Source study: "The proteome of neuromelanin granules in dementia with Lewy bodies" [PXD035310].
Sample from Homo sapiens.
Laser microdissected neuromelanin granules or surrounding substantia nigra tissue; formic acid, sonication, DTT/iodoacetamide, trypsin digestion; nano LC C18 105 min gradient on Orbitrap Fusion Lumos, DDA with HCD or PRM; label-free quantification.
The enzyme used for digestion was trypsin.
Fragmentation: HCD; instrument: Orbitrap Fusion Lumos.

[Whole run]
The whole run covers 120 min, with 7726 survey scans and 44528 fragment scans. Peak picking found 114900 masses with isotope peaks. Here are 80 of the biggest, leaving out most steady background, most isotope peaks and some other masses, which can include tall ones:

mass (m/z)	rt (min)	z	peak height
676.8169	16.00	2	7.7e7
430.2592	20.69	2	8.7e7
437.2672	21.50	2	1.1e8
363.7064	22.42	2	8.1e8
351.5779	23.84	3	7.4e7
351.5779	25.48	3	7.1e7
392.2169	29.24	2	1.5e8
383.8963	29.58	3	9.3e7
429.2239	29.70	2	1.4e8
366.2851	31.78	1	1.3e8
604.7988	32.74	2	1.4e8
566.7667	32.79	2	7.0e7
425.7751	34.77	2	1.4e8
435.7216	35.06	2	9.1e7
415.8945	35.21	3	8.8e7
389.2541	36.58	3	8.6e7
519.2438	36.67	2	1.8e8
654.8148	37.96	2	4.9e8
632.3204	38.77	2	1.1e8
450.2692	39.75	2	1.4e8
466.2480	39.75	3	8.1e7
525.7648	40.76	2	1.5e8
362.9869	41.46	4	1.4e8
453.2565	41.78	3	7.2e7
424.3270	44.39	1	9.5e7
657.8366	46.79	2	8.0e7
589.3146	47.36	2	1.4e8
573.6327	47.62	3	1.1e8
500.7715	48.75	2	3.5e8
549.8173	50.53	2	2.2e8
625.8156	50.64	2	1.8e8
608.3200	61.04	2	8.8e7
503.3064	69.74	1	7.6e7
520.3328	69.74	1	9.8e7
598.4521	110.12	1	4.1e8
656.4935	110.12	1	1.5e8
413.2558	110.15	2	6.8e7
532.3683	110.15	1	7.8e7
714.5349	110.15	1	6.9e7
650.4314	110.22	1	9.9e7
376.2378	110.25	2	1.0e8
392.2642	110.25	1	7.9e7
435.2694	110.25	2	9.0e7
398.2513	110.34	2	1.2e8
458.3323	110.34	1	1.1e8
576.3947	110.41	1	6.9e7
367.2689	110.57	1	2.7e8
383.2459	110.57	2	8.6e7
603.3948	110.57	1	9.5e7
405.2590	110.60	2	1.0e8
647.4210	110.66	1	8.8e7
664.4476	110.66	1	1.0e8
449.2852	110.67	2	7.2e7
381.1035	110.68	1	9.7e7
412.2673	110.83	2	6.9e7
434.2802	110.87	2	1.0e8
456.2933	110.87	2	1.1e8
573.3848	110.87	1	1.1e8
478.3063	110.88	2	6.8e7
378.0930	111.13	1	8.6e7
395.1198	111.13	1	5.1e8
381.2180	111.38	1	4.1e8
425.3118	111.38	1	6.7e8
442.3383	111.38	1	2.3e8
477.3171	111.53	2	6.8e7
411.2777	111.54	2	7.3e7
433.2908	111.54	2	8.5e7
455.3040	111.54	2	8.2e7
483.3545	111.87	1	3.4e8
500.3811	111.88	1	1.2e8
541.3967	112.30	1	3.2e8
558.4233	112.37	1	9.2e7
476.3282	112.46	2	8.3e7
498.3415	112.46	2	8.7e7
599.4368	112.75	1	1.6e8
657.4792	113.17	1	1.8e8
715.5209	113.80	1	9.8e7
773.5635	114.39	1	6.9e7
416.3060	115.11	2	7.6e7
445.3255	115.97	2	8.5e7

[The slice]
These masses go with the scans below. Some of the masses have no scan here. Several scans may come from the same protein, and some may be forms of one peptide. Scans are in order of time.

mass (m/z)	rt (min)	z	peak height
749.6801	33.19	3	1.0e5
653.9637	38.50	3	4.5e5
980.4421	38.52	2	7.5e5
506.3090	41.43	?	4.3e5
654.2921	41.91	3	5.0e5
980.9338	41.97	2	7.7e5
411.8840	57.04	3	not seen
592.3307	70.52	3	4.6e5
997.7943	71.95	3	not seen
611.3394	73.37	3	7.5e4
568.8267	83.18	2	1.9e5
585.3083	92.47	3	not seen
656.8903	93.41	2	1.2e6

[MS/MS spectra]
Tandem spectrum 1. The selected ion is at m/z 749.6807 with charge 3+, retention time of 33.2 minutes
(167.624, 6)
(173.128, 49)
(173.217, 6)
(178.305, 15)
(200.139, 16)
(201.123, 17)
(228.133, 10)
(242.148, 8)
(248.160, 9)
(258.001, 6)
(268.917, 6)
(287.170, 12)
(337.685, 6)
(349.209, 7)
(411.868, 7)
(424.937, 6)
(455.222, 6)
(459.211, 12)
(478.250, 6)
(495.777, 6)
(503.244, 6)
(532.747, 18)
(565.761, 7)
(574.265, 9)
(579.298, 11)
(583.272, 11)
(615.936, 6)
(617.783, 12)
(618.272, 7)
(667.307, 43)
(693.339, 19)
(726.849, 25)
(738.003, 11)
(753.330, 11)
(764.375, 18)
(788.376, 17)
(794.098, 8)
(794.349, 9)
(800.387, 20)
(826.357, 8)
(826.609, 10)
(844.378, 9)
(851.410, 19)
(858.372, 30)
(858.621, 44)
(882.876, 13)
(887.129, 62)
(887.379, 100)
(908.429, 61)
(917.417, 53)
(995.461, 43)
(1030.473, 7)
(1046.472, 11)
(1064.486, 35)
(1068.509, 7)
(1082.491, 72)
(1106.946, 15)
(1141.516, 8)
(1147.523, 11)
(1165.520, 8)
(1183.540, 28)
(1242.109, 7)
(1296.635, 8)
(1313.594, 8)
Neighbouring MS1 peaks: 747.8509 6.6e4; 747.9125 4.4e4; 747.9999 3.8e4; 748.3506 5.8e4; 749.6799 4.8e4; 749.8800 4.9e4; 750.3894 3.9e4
Peptide: TK[Carboxymethyl]SENGLEFTSSGSANTETTK (confidence 0.70)
Fragment ions:
(167.624, 6) "?"
(173.128, 49) "?"
(173.217, 6) "?"
(178.305, 15) "?"
(200.139, 16) "?"
(201.123, 17) "?"
(228.133, 10) "?"
(242.148, 8) "?"
(248.160, 9) "y2"
(258.001, 6) "?"
(268.917, 6) "?"
(287.170, 12) "?"
(337.685, 6) "?"
(349.209, 7) "y3"
(411.868, 7) "?"
(424.937, 6) "?"
(455.222, 6) "?"
(459.211, 12) "b8++"
(478.250, 6) "y4"
(495.777, 6) "?"
(503.244, 6) "?"
(532.747, 18) "b9++"
(565.761, 7) "?"
(574.265, 9) "b10-H2O++"
(579.298, 11) "y5"
(583.272, 11) "b10++"
(615.936, 6) "?"
(617.783, 12) "b11-H2O++"
(618.272, 7) "b5"
(667.307, 43) "?"
(693.339, 19) "y6"
(726.849, 25) "?"
(738.003, 11) "?"
(753.330, 11) "?"
(764.375, 18) "y7"
(788.376, 17) "b7"
(794.098, 8) "?"
(794.349, 9) "?"
(800.387, 20) "?"
(826.357, 8) "b16-NH3++"
(826.609, 10) "?"
(844.378, 9) "?"
(851.410, 19) "y8"
(858.372, 30) "?"
(858.621, 44) "?"
(882.876, 13) "?"
(887.129, 62) "?"
(887.379, 100) "?"
(908.429, 61) "y9"
(917.417, 53) "b8"
(995.461, 43) "y10"
(1030.473, 7) "?"
(1046.472, 11) "b9-H2O"
(1064.486, 35) "b9"
(1068.509, 7) "?"
(1082.491, 72) "y11"
(1106.946, 15) "?"
(1141.516, 8) "?"
(1147.523, 11) "b10-H2O"
(1165.520, 8) "?"
(1183.540, 28) "y12"
(1242.109, 7) "?"
(1296.635, 8) "?"
(1313.594, 8) "?"

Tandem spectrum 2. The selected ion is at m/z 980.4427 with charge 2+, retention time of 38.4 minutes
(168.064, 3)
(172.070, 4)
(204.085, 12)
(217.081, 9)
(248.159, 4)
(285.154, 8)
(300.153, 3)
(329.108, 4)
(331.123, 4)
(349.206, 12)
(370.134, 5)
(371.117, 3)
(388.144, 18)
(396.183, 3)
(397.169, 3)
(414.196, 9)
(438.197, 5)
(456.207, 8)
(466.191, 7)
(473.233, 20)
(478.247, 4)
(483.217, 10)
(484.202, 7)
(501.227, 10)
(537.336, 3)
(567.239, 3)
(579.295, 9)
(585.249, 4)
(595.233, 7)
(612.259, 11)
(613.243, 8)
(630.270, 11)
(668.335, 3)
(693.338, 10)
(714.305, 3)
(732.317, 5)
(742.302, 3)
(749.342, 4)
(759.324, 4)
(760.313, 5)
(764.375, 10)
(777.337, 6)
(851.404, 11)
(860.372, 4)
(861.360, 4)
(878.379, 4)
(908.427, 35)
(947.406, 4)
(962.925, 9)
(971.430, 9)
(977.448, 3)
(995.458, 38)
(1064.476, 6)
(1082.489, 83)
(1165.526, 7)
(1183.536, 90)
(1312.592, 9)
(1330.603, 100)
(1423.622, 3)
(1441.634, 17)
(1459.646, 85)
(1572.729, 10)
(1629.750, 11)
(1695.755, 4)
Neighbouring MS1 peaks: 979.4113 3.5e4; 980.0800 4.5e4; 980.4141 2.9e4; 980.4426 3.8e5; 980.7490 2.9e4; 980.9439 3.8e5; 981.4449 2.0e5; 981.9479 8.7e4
Peptide: SENGLEFTSSGSANTETTK (confidence 0.99)
Fragment ions:
(168.064, 3) "?"
(172.070, 4) "NG internal"
(204.085, 12) "?"
(217.081, 9) "b2"
(248.159, 4) "y2"
(285.154, 8) "NGL internal"
(300.153, 3) "GLE internal"
(329.108, 4) "?"
(331.123, 4) "b3"
(349.206, 12) "y3"
(370.134, 5) "b4-H2O"
(371.117, 3) "b4-NH3"
(388.144, 18) "b4"
(396.183, 3) "?"
(397.169, 3) "?"
(414.196, 9) "ENGL internal"
(438.197, 5) "?"
(456.207, 8) "?"
(466.191, 7) "?"
(473.233, 20) "a5"
(478.247, 4) "y4"
(483.217, 10) "b5-H2O"
(484.202, 7) "b5-NH3"
(501.227, 10) "b5"
(537.336, 3) "?"
(567.239, 3) "?"
(579.295, 9) "y5"
(585.249, 4) "?"
(595.233, 7) "?"
(612.259, 11) "b6-H2O"
(613.243, 8) "b6-NH3"
(630.270, 11) "b6"
(668.335, 3) "?"
(693.338, 10) "y6"
(714.305, 3) "?"
(732.317, 5) "?"
(742.302, 3) "?"
(749.342, 4) "a7"
(759.324, 4) "b7-H2O"
(760.313, 5) "b7-NH3"
(764.375, 10) "y7"
(777.337, 6) "b7"
(851.404, 11) "y8"
(860.372, 4) "b8-H2O"
(861.360, 4) "b8-NH3"
(878.379, 4) "b8"
(908.427, 35) "y9"
(947.406, 4) "b9-H2O"
(962.925, 9) "?"
(971.430, 9) "p-H2O++"
(977.448, 3) "y10-H2O"
(995.458, 38) "y10"
(1064.476, 6) "y11-H2O"
(1082.489, 83) "y11"
(1165.526, 7) "y12-H2O"
(1183.536, 90) "y12"
(1312.592, 9) "y13-H2O"
(1330.603, 100) "y13"
(1423.622, 3) "?"
(1441.634, 17) "y14-H2O"
(1459.646, 85) "y14"
(1572.729, 10) "y15"
(1629.750, 11) "y16"
(1695.755, 4) "?"

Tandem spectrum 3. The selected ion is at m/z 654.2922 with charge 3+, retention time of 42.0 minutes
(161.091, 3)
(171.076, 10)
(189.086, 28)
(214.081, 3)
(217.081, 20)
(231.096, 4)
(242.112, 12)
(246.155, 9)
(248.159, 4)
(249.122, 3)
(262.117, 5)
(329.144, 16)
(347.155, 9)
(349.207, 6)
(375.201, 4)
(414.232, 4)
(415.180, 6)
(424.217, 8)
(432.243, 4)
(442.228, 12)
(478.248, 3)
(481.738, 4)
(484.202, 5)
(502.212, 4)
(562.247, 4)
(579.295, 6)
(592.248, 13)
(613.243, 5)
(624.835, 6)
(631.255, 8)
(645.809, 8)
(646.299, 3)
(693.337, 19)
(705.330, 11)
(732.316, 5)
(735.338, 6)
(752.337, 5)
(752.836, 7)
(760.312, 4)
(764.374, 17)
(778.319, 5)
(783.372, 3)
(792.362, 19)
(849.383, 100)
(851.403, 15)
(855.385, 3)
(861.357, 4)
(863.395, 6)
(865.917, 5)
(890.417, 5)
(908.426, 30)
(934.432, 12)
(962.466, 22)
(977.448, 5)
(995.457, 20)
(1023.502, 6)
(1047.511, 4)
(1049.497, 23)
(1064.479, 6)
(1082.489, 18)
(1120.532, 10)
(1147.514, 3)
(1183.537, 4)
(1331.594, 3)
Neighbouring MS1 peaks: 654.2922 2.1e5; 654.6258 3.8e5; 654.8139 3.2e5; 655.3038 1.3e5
Compared with scan 2, the neutral mass is about 0.98 Da heavier. Recurring here: scan 2's y5, y6, y7, y8, y9, y10, y11 and y12. Moved by the same mass: that scan's b5 to 502.21, b6 to 631.26, b7 to 778.32.
Peptide: SEN[Deamidated]GLEFTSSGSANTETTK (confidence 0.95)
Fragment ions:
(161.091, 3) "?"
(171.076, 10) "?"
(189.086, 28) "a2"
(214.081, 3) "?"
(217.081, 20) "b2"
(231.096, 4) "?"
(242.112, 12) "?"
(246.155, 9) "?"
(248.159, 4) "y2"
(249.122, 3) "?"
(262.117, 5) "?"
(329.144, 16) "?"
(347.155, 9) "?"
(349.207, 6) "y3"
(375.201, 4) "?"
(414.232, 4) "?"
(415.180, 6) "EN[Deamidated]GL internal"
(424.217, 8) "?"
(432.243, 4) "?"
(442.228, 12) "?"
(478.248, 3) "y4"
(481.738, 4) "?"
(484.202, 5) "b5-H2O"
(502.212, 4) "b5"
(562.247, 4) "?"
(579.295, 6) "y5"
(592.248, 13) "?"
(613.243, 5) "b6-H2O"
(624.835, 6) "?"
(631.255, 8) "b6"
(645.809, 8) "?"
(646.299, 3) "?"
(693.337, 19) "y6"
(705.330, 11) "?"
(732.316, 5) "?"
(735.338, 6) "?"
(752.337, 5) "?"
(752.836, 7) "?"
(760.312, 4) "b7-H2O"
(764.374, 17) "y7"
(778.319, 5) "b7"
(783.372, 3) "?"
(792.362, 19) "?"
(849.383, 100) "?"
(851.403, 15) "y8"
(855.385, 3) "?"
(861.357, 4) "b8-H2O"
(863.395, 6) "?"
(865.917, 5) "?"
(890.417, 5) "y9-H2O"
(908.426, 30) "y9"
(934.432, 12) "?"
(962.466, 22) "?"
(977.448, 5) "y10-H2O"
(995.457, 20) "y10"
(1023.502, 6) "?"
(1047.511, 4) "?"
(1049.497, 23) "?"
(1064.479, 6) "y11-H2O"
(1082.489, 18) "y11"
(1120.532, 10) "?"
(1147.514, 3) "?"
(1183.537, 4) "y12"
(1331.594, 3) "?"

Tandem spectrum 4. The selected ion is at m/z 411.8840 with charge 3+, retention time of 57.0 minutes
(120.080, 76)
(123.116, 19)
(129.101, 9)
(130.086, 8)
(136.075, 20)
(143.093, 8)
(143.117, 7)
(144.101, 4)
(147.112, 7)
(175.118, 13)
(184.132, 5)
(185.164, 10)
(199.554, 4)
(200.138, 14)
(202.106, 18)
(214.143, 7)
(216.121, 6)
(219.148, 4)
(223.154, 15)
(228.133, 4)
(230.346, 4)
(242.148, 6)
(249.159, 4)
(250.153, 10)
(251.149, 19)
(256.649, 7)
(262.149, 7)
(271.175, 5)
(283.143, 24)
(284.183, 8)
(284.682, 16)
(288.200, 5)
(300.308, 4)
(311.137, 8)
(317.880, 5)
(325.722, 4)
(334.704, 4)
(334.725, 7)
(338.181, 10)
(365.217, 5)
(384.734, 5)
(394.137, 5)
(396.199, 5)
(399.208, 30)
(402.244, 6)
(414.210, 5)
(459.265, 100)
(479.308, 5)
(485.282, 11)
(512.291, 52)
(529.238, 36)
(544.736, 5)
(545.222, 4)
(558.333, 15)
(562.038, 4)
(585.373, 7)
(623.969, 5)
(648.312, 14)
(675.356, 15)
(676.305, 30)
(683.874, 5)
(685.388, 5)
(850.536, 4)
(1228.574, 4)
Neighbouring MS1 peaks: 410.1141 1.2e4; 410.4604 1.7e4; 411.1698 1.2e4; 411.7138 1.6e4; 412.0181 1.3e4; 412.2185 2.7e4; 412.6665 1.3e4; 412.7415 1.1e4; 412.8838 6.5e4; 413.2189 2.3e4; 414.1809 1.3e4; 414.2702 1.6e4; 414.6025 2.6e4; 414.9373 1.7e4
Peptide: HLYDFVGNIR (confidence 0.99)
Fragment ions:
(120.080, 76) "F immonium"
(123.116, 19) "?"
(129.101, 9) "?"
(130.086, 8) "?"
(136.075, 20) "Y immonium"
(143.093, 8) "?"
(143.117, 7) "?"
(144.101, 4) "?"
(147.112, 7) "?"
(175.118, 13) "y1"
(184.132, 5) "?"
(185.164, 10) "?"
(199.554, 4) "?"
(200.138, 14) "NI-CO internal"
(202.106, 18) "?"
(214.143, 7) "?"
(216.121, 6) "?"
(219.148, 4) "?"
(223.154, 15) "a2"
(228.133, 4) "NI internal"
(230.346, 4) "?"
(242.148, 6) "?"
(249.159, 4) "?"
(250.153, 10) "?"
(251.149, 19) "b2"
(256.649, 7) "?"
(262.149, 7) "?"
(271.175, 5) "y2-NH3"
(283.143, 24) "?"
(284.183, 8) "?"
(284.682, 16) "?"
(288.200, 5) "y2"
(300.308, 4) "?"
(311.137, 8) "?"
(317.880, 5) "?"
(325.722, 4) "?"
(334.704, 4) "?"
(334.725, 7) "?"
(338.181, 10) "?"
(365.217, 5) "?"
(384.734, 5) "?"
(394.137, 5) "?"
(396.199, 5) "b3-H2O"
(399.208, 30) "?"
(402.244, 6) "y3"
(414.210, 5) "b3"
(459.265, 100) "y4"
(479.308, 5) "?"
(485.282, 11) "?"
(512.291, 52) "?"
(529.238, 36) "b4"
(544.736, 5) "?"
(545.222, 4) "?"
(558.333, 15) "y5"
(562.038, 4) "?"
(585.373, 7) "?"
(623.969, 5) "?"
(648.312, 14) "a5"
(675.356, 15) "?"
(676.305, 30) "b5"
(683.874, 5) "?"
(685.388, 5) "?"
(850.536, 4) "?"
(1228.574, 4) "?"

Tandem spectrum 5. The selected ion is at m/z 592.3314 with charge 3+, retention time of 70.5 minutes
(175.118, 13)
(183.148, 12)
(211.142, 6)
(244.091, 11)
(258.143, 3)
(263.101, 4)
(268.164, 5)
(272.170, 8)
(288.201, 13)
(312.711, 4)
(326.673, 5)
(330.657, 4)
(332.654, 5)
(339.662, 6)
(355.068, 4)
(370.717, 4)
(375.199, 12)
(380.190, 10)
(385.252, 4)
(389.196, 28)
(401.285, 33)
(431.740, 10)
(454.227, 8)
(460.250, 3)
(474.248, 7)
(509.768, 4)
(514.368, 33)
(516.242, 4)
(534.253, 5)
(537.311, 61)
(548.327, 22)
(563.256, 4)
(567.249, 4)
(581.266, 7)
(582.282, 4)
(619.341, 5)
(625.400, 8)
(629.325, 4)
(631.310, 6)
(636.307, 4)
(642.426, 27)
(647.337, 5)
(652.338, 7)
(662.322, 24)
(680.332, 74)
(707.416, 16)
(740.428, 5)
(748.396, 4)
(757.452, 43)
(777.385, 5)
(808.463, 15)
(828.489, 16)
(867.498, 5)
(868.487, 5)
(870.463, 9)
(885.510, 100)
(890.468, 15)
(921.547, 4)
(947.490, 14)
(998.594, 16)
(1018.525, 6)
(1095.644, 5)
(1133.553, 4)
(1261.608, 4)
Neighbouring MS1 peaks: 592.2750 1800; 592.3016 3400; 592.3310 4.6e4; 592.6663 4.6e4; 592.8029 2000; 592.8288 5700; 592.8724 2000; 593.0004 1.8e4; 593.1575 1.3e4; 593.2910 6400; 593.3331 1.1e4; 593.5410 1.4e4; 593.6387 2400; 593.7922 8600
Peptide: LDGHGTVPLGADQILLR (confidence 0.99)
Fragment ions:
(175.118, 13) "y1"
(183.148, 12) "PL-CO internal"
(211.142, 6) "PL internal"
(244.091, 11) "DQ internal"
(258.143, 3) "a3"
(263.101, 4) "?"
(268.164, 5) "PLG internal"
(272.170, 8) "?"
(288.201, 13) "y2"
(312.711, 4) "?"
(326.673, 5) "?"
(330.657, 4) "?"
(332.654, 5) "?"
(339.662, 6) "?"
(355.068, 4) "?"
(370.717, 4) "y6-NH3++"
(375.199, 12) "?"
(380.190, 10) "b8-H2O++"
(385.252, 4) "?"
(389.196, 28) "b8++"
(401.285, 33) "y3"
(431.740, 10) "?"
(454.227, 8) "PLGAD internal"
(460.250, 3) "?"
(474.248, 7) "b10++"
(509.768, 4) "b11++"
(514.368, 33) "y4"
(516.242, 4) "?"
(534.253, 5) "?"
(537.311, 61) "?"
(548.327, 22) "y10++"
(563.256, 4) "b6-H2O"
(567.249, 4) "?"
(581.266, 7) "b6"
(582.282, 4) "PLGADQ internal"
(619.341, 5) "?"
(625.400, 8) "y5-NH3"
(629.325, 4) "?"
(631.310, 6) "b13++"
(636.307, 4) "?"
(642.426, 27) "y5"
(647.337, 5) "?"
(652.338, 7) "a7"
(662.322, 24) "b7-H2O"
(680.332, 74) "b7"
(707.416, 16) "?"
(740.428, 5) "y6-NH3"
(748.396, 4) "?"
(757.452, 43) "y6"
(777.385, 5) "b8"
(808.463, 15) "?"
(828.489, 16) "y7"
(867.498, 5) "y8-H2O"
(868.487, 5) "y8-NH3"
(870.463, 9) "?"
(885.510, 100) "y8"
(890.468, 15) "b9"
(921.547, 4) "?"
(947.490, 14) "b10"
(998.594, 16) "y9"
(1018.525, 6) "b11"
(1095.644, 5) "y10"
(1133.553, 4) "b12"
(1261.608, 4) "b13"

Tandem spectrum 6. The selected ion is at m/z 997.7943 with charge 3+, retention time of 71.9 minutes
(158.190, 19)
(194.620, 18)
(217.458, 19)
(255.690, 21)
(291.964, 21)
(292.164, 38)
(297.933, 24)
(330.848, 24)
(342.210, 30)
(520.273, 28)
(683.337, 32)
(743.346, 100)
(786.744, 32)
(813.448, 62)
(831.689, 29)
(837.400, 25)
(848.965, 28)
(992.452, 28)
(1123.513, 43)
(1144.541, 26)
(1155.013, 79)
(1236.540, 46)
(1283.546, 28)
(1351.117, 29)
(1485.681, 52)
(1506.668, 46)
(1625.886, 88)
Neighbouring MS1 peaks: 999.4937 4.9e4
Peptide: YKVEYPIM[Oxidation]YSTDPEN[Deamidated]GHIFNC[Carbamidomethyl]IQR (confidence 0.50)
Fragment ions:
(158.190, 19) "?"
(194.620, 18) "?"
(217.458, 19) "?"
(255.690, 21) "?"
(291.964, 21) "?"
(292.164, 38) "b2"
(297.933, 24) "?"
(330.848, 24) "?"
(342.210, 30) "?"
(520.273, 28) "b4"
(683.337, 32) "b5"
(743.346, 100) "y12++"
(786.744, 32) "?"
(813.448, 62) "?"
(831.689, 29) "?"
(837.400, 25) "y6"
(848.965, 28) "?"
(992.452, 28) "?"
(1123.513, 43) "?"
(1144.541, 26) "?"
(1155.013, 79) "y19++"
(1236.540, 46) "y20++"
(1283.546, 28) "?"
(1351.117, 29) "?"
(1485.681, 52) "y12"
(1506.668, 46) "b12"
(1625.886, 88) "?"

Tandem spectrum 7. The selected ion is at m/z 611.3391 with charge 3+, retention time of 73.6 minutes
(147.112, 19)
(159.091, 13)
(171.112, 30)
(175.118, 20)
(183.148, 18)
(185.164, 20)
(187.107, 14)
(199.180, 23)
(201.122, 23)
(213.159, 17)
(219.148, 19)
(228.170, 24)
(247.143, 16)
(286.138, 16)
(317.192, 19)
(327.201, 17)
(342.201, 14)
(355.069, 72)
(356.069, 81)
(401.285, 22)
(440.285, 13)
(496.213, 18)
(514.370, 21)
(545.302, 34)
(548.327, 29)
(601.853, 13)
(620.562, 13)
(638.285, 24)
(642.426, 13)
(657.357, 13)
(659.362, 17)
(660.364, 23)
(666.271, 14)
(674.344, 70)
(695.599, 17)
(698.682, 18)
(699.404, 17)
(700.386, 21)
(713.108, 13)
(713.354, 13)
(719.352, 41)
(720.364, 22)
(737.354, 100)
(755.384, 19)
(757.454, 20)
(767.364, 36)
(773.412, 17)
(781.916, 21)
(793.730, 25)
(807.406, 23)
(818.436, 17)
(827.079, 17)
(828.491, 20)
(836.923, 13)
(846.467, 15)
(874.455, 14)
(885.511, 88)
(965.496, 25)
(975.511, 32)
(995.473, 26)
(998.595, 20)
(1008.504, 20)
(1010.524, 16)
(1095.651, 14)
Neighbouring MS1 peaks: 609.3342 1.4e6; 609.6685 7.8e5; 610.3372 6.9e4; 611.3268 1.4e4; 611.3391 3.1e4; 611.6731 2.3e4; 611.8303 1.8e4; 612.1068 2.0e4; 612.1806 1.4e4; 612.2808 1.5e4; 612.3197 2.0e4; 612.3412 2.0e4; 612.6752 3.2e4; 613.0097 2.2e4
Relative to scan 5, the neutral mass is about 57.02 Da heavier. Recurring here: scan 5's y4, y5, y6, y7, y8, y9, y10 and y10++. Moved by the same mass: that scan's b6 to 638.29, b7 to 737.35.
Peptide: [Carbamidomethyl]-LDGHGTVPLGADQILLR (confidence 0.85)
Fragment ions:
(147.112, 19) "?"
(159.091, 13) "?"
(171.112, 30) "b1"
(175.118, 20) "y1"
(183.148, 18) "?"
(185.164, 20) "?"
(187.107, 14) "?"
(199.180, 23) "?"
(201.122, 23) "?"
(213.159, 17) "?"
(219.148, 19) "?"
(228.170, 24) "?"
(247.143, 16) "?"
(286.138, 16) "b2"
(317.192, 19) "?"
(327.201, 17) "?"
(342.201, 14) "?"
(355.069, 72) "?"
(356.069, 81) "?"
(401.285, 22) "y3"
(440.285, 13) "?"
(496.213, 18) "?"
(514.370, 21) "y4"
(545.302, 34) "?"
(548.327, 29) "y10++"
(601.853, 13) "?"
(620.562, 13) "?"
(638.285, 24) "b6"
(642.426, 13) "y5"
(657.357, 13) "?"
(659.362, 17) "?"
(660.364, 23) "?"
(666.271, 14) "?"
(674.344, 70) "?"
(695.599, 17) "?"
(698.682, 18) "?"
(699.404, 17) "?"
(700.386, 21) "?"
(713.108, 13) "?"
(713.354, 13) "?"
(719.352, 41) "?"
(720.364, 22) "?"
(737.354, 100) "b7"
(755.384, 19) "?"
(757.454, 20) "y6"
(767.364, 36) "?"
(773.412, 17) "?"
(781.916, 21) "?"
(793.730, 25) "?"
(807.406, 23) "?"
(818.436, 17) "?"
(827.079, 17) "?"
(828.491, 20) "y7"
(836.923, 13) "?"
(846.467, 15) "?"
(874.455, 14) "?"
(885.511, 88) "y8"
(965.496, 25) "?"
(975.511, 32) "?"
(995.473, 26) "?"
(998.595, 20) "y9"
(1008.504, 20) "?"
(1010.524, 16) "?"
(1095.651, 14) "y10"

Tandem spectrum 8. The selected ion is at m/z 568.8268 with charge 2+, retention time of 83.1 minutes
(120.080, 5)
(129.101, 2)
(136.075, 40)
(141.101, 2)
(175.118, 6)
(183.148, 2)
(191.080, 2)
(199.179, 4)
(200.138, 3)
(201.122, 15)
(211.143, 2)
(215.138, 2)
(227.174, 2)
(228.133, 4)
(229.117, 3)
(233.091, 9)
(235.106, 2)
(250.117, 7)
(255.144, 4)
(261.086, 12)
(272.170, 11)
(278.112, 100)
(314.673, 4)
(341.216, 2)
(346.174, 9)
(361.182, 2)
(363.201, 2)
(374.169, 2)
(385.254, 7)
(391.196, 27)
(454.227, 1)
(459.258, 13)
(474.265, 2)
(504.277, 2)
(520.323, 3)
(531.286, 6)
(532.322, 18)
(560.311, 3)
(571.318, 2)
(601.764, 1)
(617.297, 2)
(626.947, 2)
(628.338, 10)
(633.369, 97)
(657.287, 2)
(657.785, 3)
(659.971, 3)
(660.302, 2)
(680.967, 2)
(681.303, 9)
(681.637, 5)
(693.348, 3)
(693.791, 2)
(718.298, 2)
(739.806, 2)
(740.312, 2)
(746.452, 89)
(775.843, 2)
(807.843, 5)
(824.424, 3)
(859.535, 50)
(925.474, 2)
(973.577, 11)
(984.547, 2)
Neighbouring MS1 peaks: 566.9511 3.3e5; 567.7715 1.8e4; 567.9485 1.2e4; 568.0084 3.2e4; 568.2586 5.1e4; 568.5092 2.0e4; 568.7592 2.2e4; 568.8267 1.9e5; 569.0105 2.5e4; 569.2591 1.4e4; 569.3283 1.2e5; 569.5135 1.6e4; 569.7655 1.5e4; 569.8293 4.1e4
Peptide: YNIITFLPR (confidence 0.99)
Fragment ions:
(120.080, 5) "F immonium"
(129.101, 2) "?"
(136.075, 40) "Y immonium"
(141.101, 2) "?"
(175.118, 6) "y1"
(183.148, 2) "LP-CO internal"
(191.080, 2) "?"
(199.179, 4) "II-CO internal"
(200.138, 3) "NI-CO internal"
(201.122, 15) "?"
(211.143, 2) "LP internal"
(215.138, 2) "IT internal"
(227.174, 2) "II internal"
(228.133, 4) "NI internal"
(229.117, 3) "?"
(233.091, 9) "?"
(235.106, 2) "?"
(250.117, 7) "a2"
(255.144, 4) "y2-NH3"
(261.086, 12) "b2-NH3"
(272.170, 11) "y2"
(278.112, 100) "b2"
(314.673, 4) "?"
(341.216, 2) "NII internal"
(346.174, 9) "?"
(361.182, 2) "?"
(363.201, 2) "a3"
(374.169, 2) "b3-NH3"
(385.254, 7) "y3"
(391.196, 27) "b3"
(454.227, 1) "?"
(459.258, 13) "TFLP internal"
(474.265, 2) "?"
(504.277, 2) "b4"
(520.323, 3) "?"
(531.286, 6) "?"
(532.322, 18) "y4"
(560.311, 3) "p-NH3++"
(571.318, 2) "?"
(601.764, 1) "?"
(617.297, 2) "?"
(626.947, 2) "?"
(628.338, 10) "?"
(633.369, 97) "y5"
(657.287, 2) "?"
(657.785, 3) "?"
(659.971, 3) "?"
(660.302, 2) "?"
(680.967, 2) "?"
(681.303, 9) "?"
(681.637, 5) "?"
(693.348, 3) "?"
(693.791, 2) "?"
(718.298, 2) "?"
(739.806, 2) "?"
(740.312, 2) "?"
(746.452, 89) "y6"
(775.843, 2) "?"
(807.843, 5) "?"
(824.424, 3) "?"
(859.535, 50) "y7"
(925.474, 2) "?"
(973.577, 11) "y8"
(984.547, 2) "?"

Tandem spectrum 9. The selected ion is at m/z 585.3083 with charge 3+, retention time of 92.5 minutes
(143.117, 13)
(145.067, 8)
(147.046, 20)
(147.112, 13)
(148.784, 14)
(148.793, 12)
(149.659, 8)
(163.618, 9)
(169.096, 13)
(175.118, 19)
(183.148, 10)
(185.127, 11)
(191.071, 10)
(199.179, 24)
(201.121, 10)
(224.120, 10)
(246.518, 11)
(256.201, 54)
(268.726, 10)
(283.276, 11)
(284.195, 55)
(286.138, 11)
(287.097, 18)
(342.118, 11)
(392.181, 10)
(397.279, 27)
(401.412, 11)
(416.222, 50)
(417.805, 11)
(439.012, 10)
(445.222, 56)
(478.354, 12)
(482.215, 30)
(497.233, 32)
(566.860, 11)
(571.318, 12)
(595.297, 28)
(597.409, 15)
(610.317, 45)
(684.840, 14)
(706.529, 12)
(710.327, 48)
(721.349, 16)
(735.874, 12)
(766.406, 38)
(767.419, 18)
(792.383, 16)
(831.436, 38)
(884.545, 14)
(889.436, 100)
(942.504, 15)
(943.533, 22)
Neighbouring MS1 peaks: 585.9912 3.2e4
Peptide: [Carbamidomethyl]-NDPLLVGVPASENPFK (confidence 0.70)
Fragment ions:
(143.117, 13) "?"
(145.067, 8) "?"
(147.046, 20) "?"
(147.112, 13) "y1"
(148.784, 14) "?"
(148.793, 12) "?"
(149.659, 8) "?"
(163.618, 9) "?"
(169.096, 13) "?"
(175.118, 19) "?"
(183.148, 10) "?"
(185.127, 11) "?"
(191.071, 10) "?"
(199.179, 24) "?"
(201.121, 10) "?"
(224.120, 10) "?"
(246.518, 11) "?"
(256.201, 54) "?"
(268.726, 10) "?"
(283.276, 11) "?"
(284.195, 55) "?"
(286.138, 11) "?"
(287.097, 18) "b2"
(342.118, 11) "?"
(392.181, 10) "?"
(397.279, 27) "?"
(401.412, 11) "?"
(416.222, 50) "?"
(417.805, 11) "?"
(439.012, 10) "?"
(445.222, 56) "y8++"
(478.354, 12) "?"
(482.215, 30) "?"
(497.233, 32) "b4"
(566.860, 11) "?"
(571.318, 12) "?"
(595.297, 28) "?"
(597.409, 15) "?"
(610.317, 45) "b5"
(684.840, 14) "?"
(706.529, 12) "?"
(710.327, 48) "?"
(721.349, 16) "y6"
(735.874, 12) "?"
(766.406, 38) "b7"
(767.419, 18) "?"
(792.383, 16) "y7"
(831.436, 38) "?"
(884.545, 14) "?"
(889.436, 100) "y8"
(942.504, 15) "?"
(943.533, 22) "?"

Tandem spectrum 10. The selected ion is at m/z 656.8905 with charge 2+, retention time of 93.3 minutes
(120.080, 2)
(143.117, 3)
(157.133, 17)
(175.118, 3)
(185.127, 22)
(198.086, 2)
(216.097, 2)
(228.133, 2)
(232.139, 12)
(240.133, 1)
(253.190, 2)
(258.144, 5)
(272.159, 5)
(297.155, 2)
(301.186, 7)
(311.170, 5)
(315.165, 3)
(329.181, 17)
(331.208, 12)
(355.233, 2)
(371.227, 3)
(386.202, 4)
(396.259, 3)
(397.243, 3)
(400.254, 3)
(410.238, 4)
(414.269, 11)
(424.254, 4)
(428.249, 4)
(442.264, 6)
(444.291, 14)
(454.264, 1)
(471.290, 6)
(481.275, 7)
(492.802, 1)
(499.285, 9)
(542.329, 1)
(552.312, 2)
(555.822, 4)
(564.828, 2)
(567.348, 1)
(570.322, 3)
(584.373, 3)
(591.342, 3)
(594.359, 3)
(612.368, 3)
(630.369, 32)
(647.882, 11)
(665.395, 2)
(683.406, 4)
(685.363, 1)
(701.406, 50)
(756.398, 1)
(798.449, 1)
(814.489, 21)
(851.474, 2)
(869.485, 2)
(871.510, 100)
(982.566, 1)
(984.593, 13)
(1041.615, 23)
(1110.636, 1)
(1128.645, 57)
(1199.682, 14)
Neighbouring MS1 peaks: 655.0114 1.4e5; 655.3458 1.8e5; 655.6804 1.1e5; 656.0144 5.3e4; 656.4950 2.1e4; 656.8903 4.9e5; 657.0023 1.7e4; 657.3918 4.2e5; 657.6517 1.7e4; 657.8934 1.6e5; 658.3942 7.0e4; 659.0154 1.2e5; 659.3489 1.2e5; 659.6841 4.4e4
Peptide: IASGLGLAWIVGR (confidence 0.99)
Fragment ions:
(120.080, 2) "?"
(143.117, 3) "?"
(157.133, 17) "a2"
(175.118, 3) "y1"
(185.127, 22) "b2"
(198.086, 2) "ASG-H2O internal"
(216.097, 2) "ASG internal"
(228.133, 2) "GLG internal"
(232.139, 12) "y2"
(240.133, 1) "SGL-H2O internal"
(253.190, 2) "?"
(258.144, 5) "SGL internal"
(272.159, 5) "b3"
(297.155, 2) "?"
(301.186, 7) "a4"
(311.170, 5) "b4-H2O"
(315.165, 3) "SGLG internal"
(329.181, 17) "b4"
(331.208, 12) "y3"
(355.233, 2) "LGLA internal"
(371.227, 3) "?"
(386.202, 4) "?"
(396.259, 3) "?"
(397.243, 3) "?"
(400.254, 3) "?"
(410.238, 4) "?"
(414.269, 11) "a5"
(424.254, 4) "b5-H2O"
(428.249, 4) "?"
(442.264, 6) "b5"
(444.291, 14) "y4"
(454.264, 1) "?"
(471.290, 6) "a6"
(481.275, 7) "b6-H2O"
(492.802, 1) "y9++"
(499.285, 9) "b6"
(542.329, 1) "?"
(552.312, 2) "?"
(555.822, 4) "y11-H2O++"
(564.828, 2) "y11++"
(567.348, 1) "?"
(570.322, 3) "?"
(584.373, 3) "a7"
(591.342, 3) "y12-H2O++"
(594.359, 3) "b7-H2O"
(612.368, 3) "b7"
(630.369, 32) "y5"
(647.882, 11) "p-H2O++"
(665.395, 2) "b8-H2O"
(683.406, 4) "b8"
(685.363, 1) "?"
(701.406, 50) "y6"
(756.398, 1) "?"
(798.449, 1) "?"
(814.489, 21) "y7"
(851.474, 2) "b9-H2O"
(869.485, 2) "b9"
(871.510, 100) "y8"
(982.566, 1) "b10"
(984.593, 13) "y9"
(1041.615, 23) "y10"
(1110.636, 1) "y11-H2O"
(1128.645, 57) "y11"
(1199.682, 14) "y12"

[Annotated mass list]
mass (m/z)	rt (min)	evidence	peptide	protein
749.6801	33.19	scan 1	TK[Carboxymethyl]SENGLEFTSSGSANTETTK (uncertain)	VDAC1, if the peptide is right
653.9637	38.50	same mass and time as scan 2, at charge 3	SENGLEFTSSGSANTETTK	VDAC1
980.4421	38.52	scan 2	SENGLEFTSSGSANTETTK	VDAC1
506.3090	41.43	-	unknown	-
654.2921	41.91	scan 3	SEN[Deamidated]GLEFTSSGSANTETTK	VDAC1
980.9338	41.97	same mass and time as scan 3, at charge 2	SEN[Deamidated]GLEFTSSGSANTETTK	VDAC1
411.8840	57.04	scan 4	HLYDFVGNIR	ATP8A1
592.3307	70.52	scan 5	LDGHGTVPLGADQILLR	ATP8A1
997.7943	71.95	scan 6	YKVEYPIM[Oxidation]YSTDPEN[Deamidated]GHIFNC[Carbamidomethyl]IQR (only a guess)	MGST3, if the peptide is right
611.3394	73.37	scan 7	[Carbamidomethyl]-LDGHGTVPLGADQILLR	ATP8A1
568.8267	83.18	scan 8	YNIITFLPR	ATP8A1
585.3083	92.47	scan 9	[Carbamidomethyl]-NDPLLVGVPASENPFK (uncertain)	GNG7, if the peptide is right
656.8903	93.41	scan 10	IASGLGLAWIVGR	MGST3

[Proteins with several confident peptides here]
- Scans 4, 5, 7 and 8: 3 peptides of Phospholipid-transporting ATPase IA (ATP8A1, Q9Y2Q0). These scans cover residues 59-67 and 227-253 of its 1164 residues.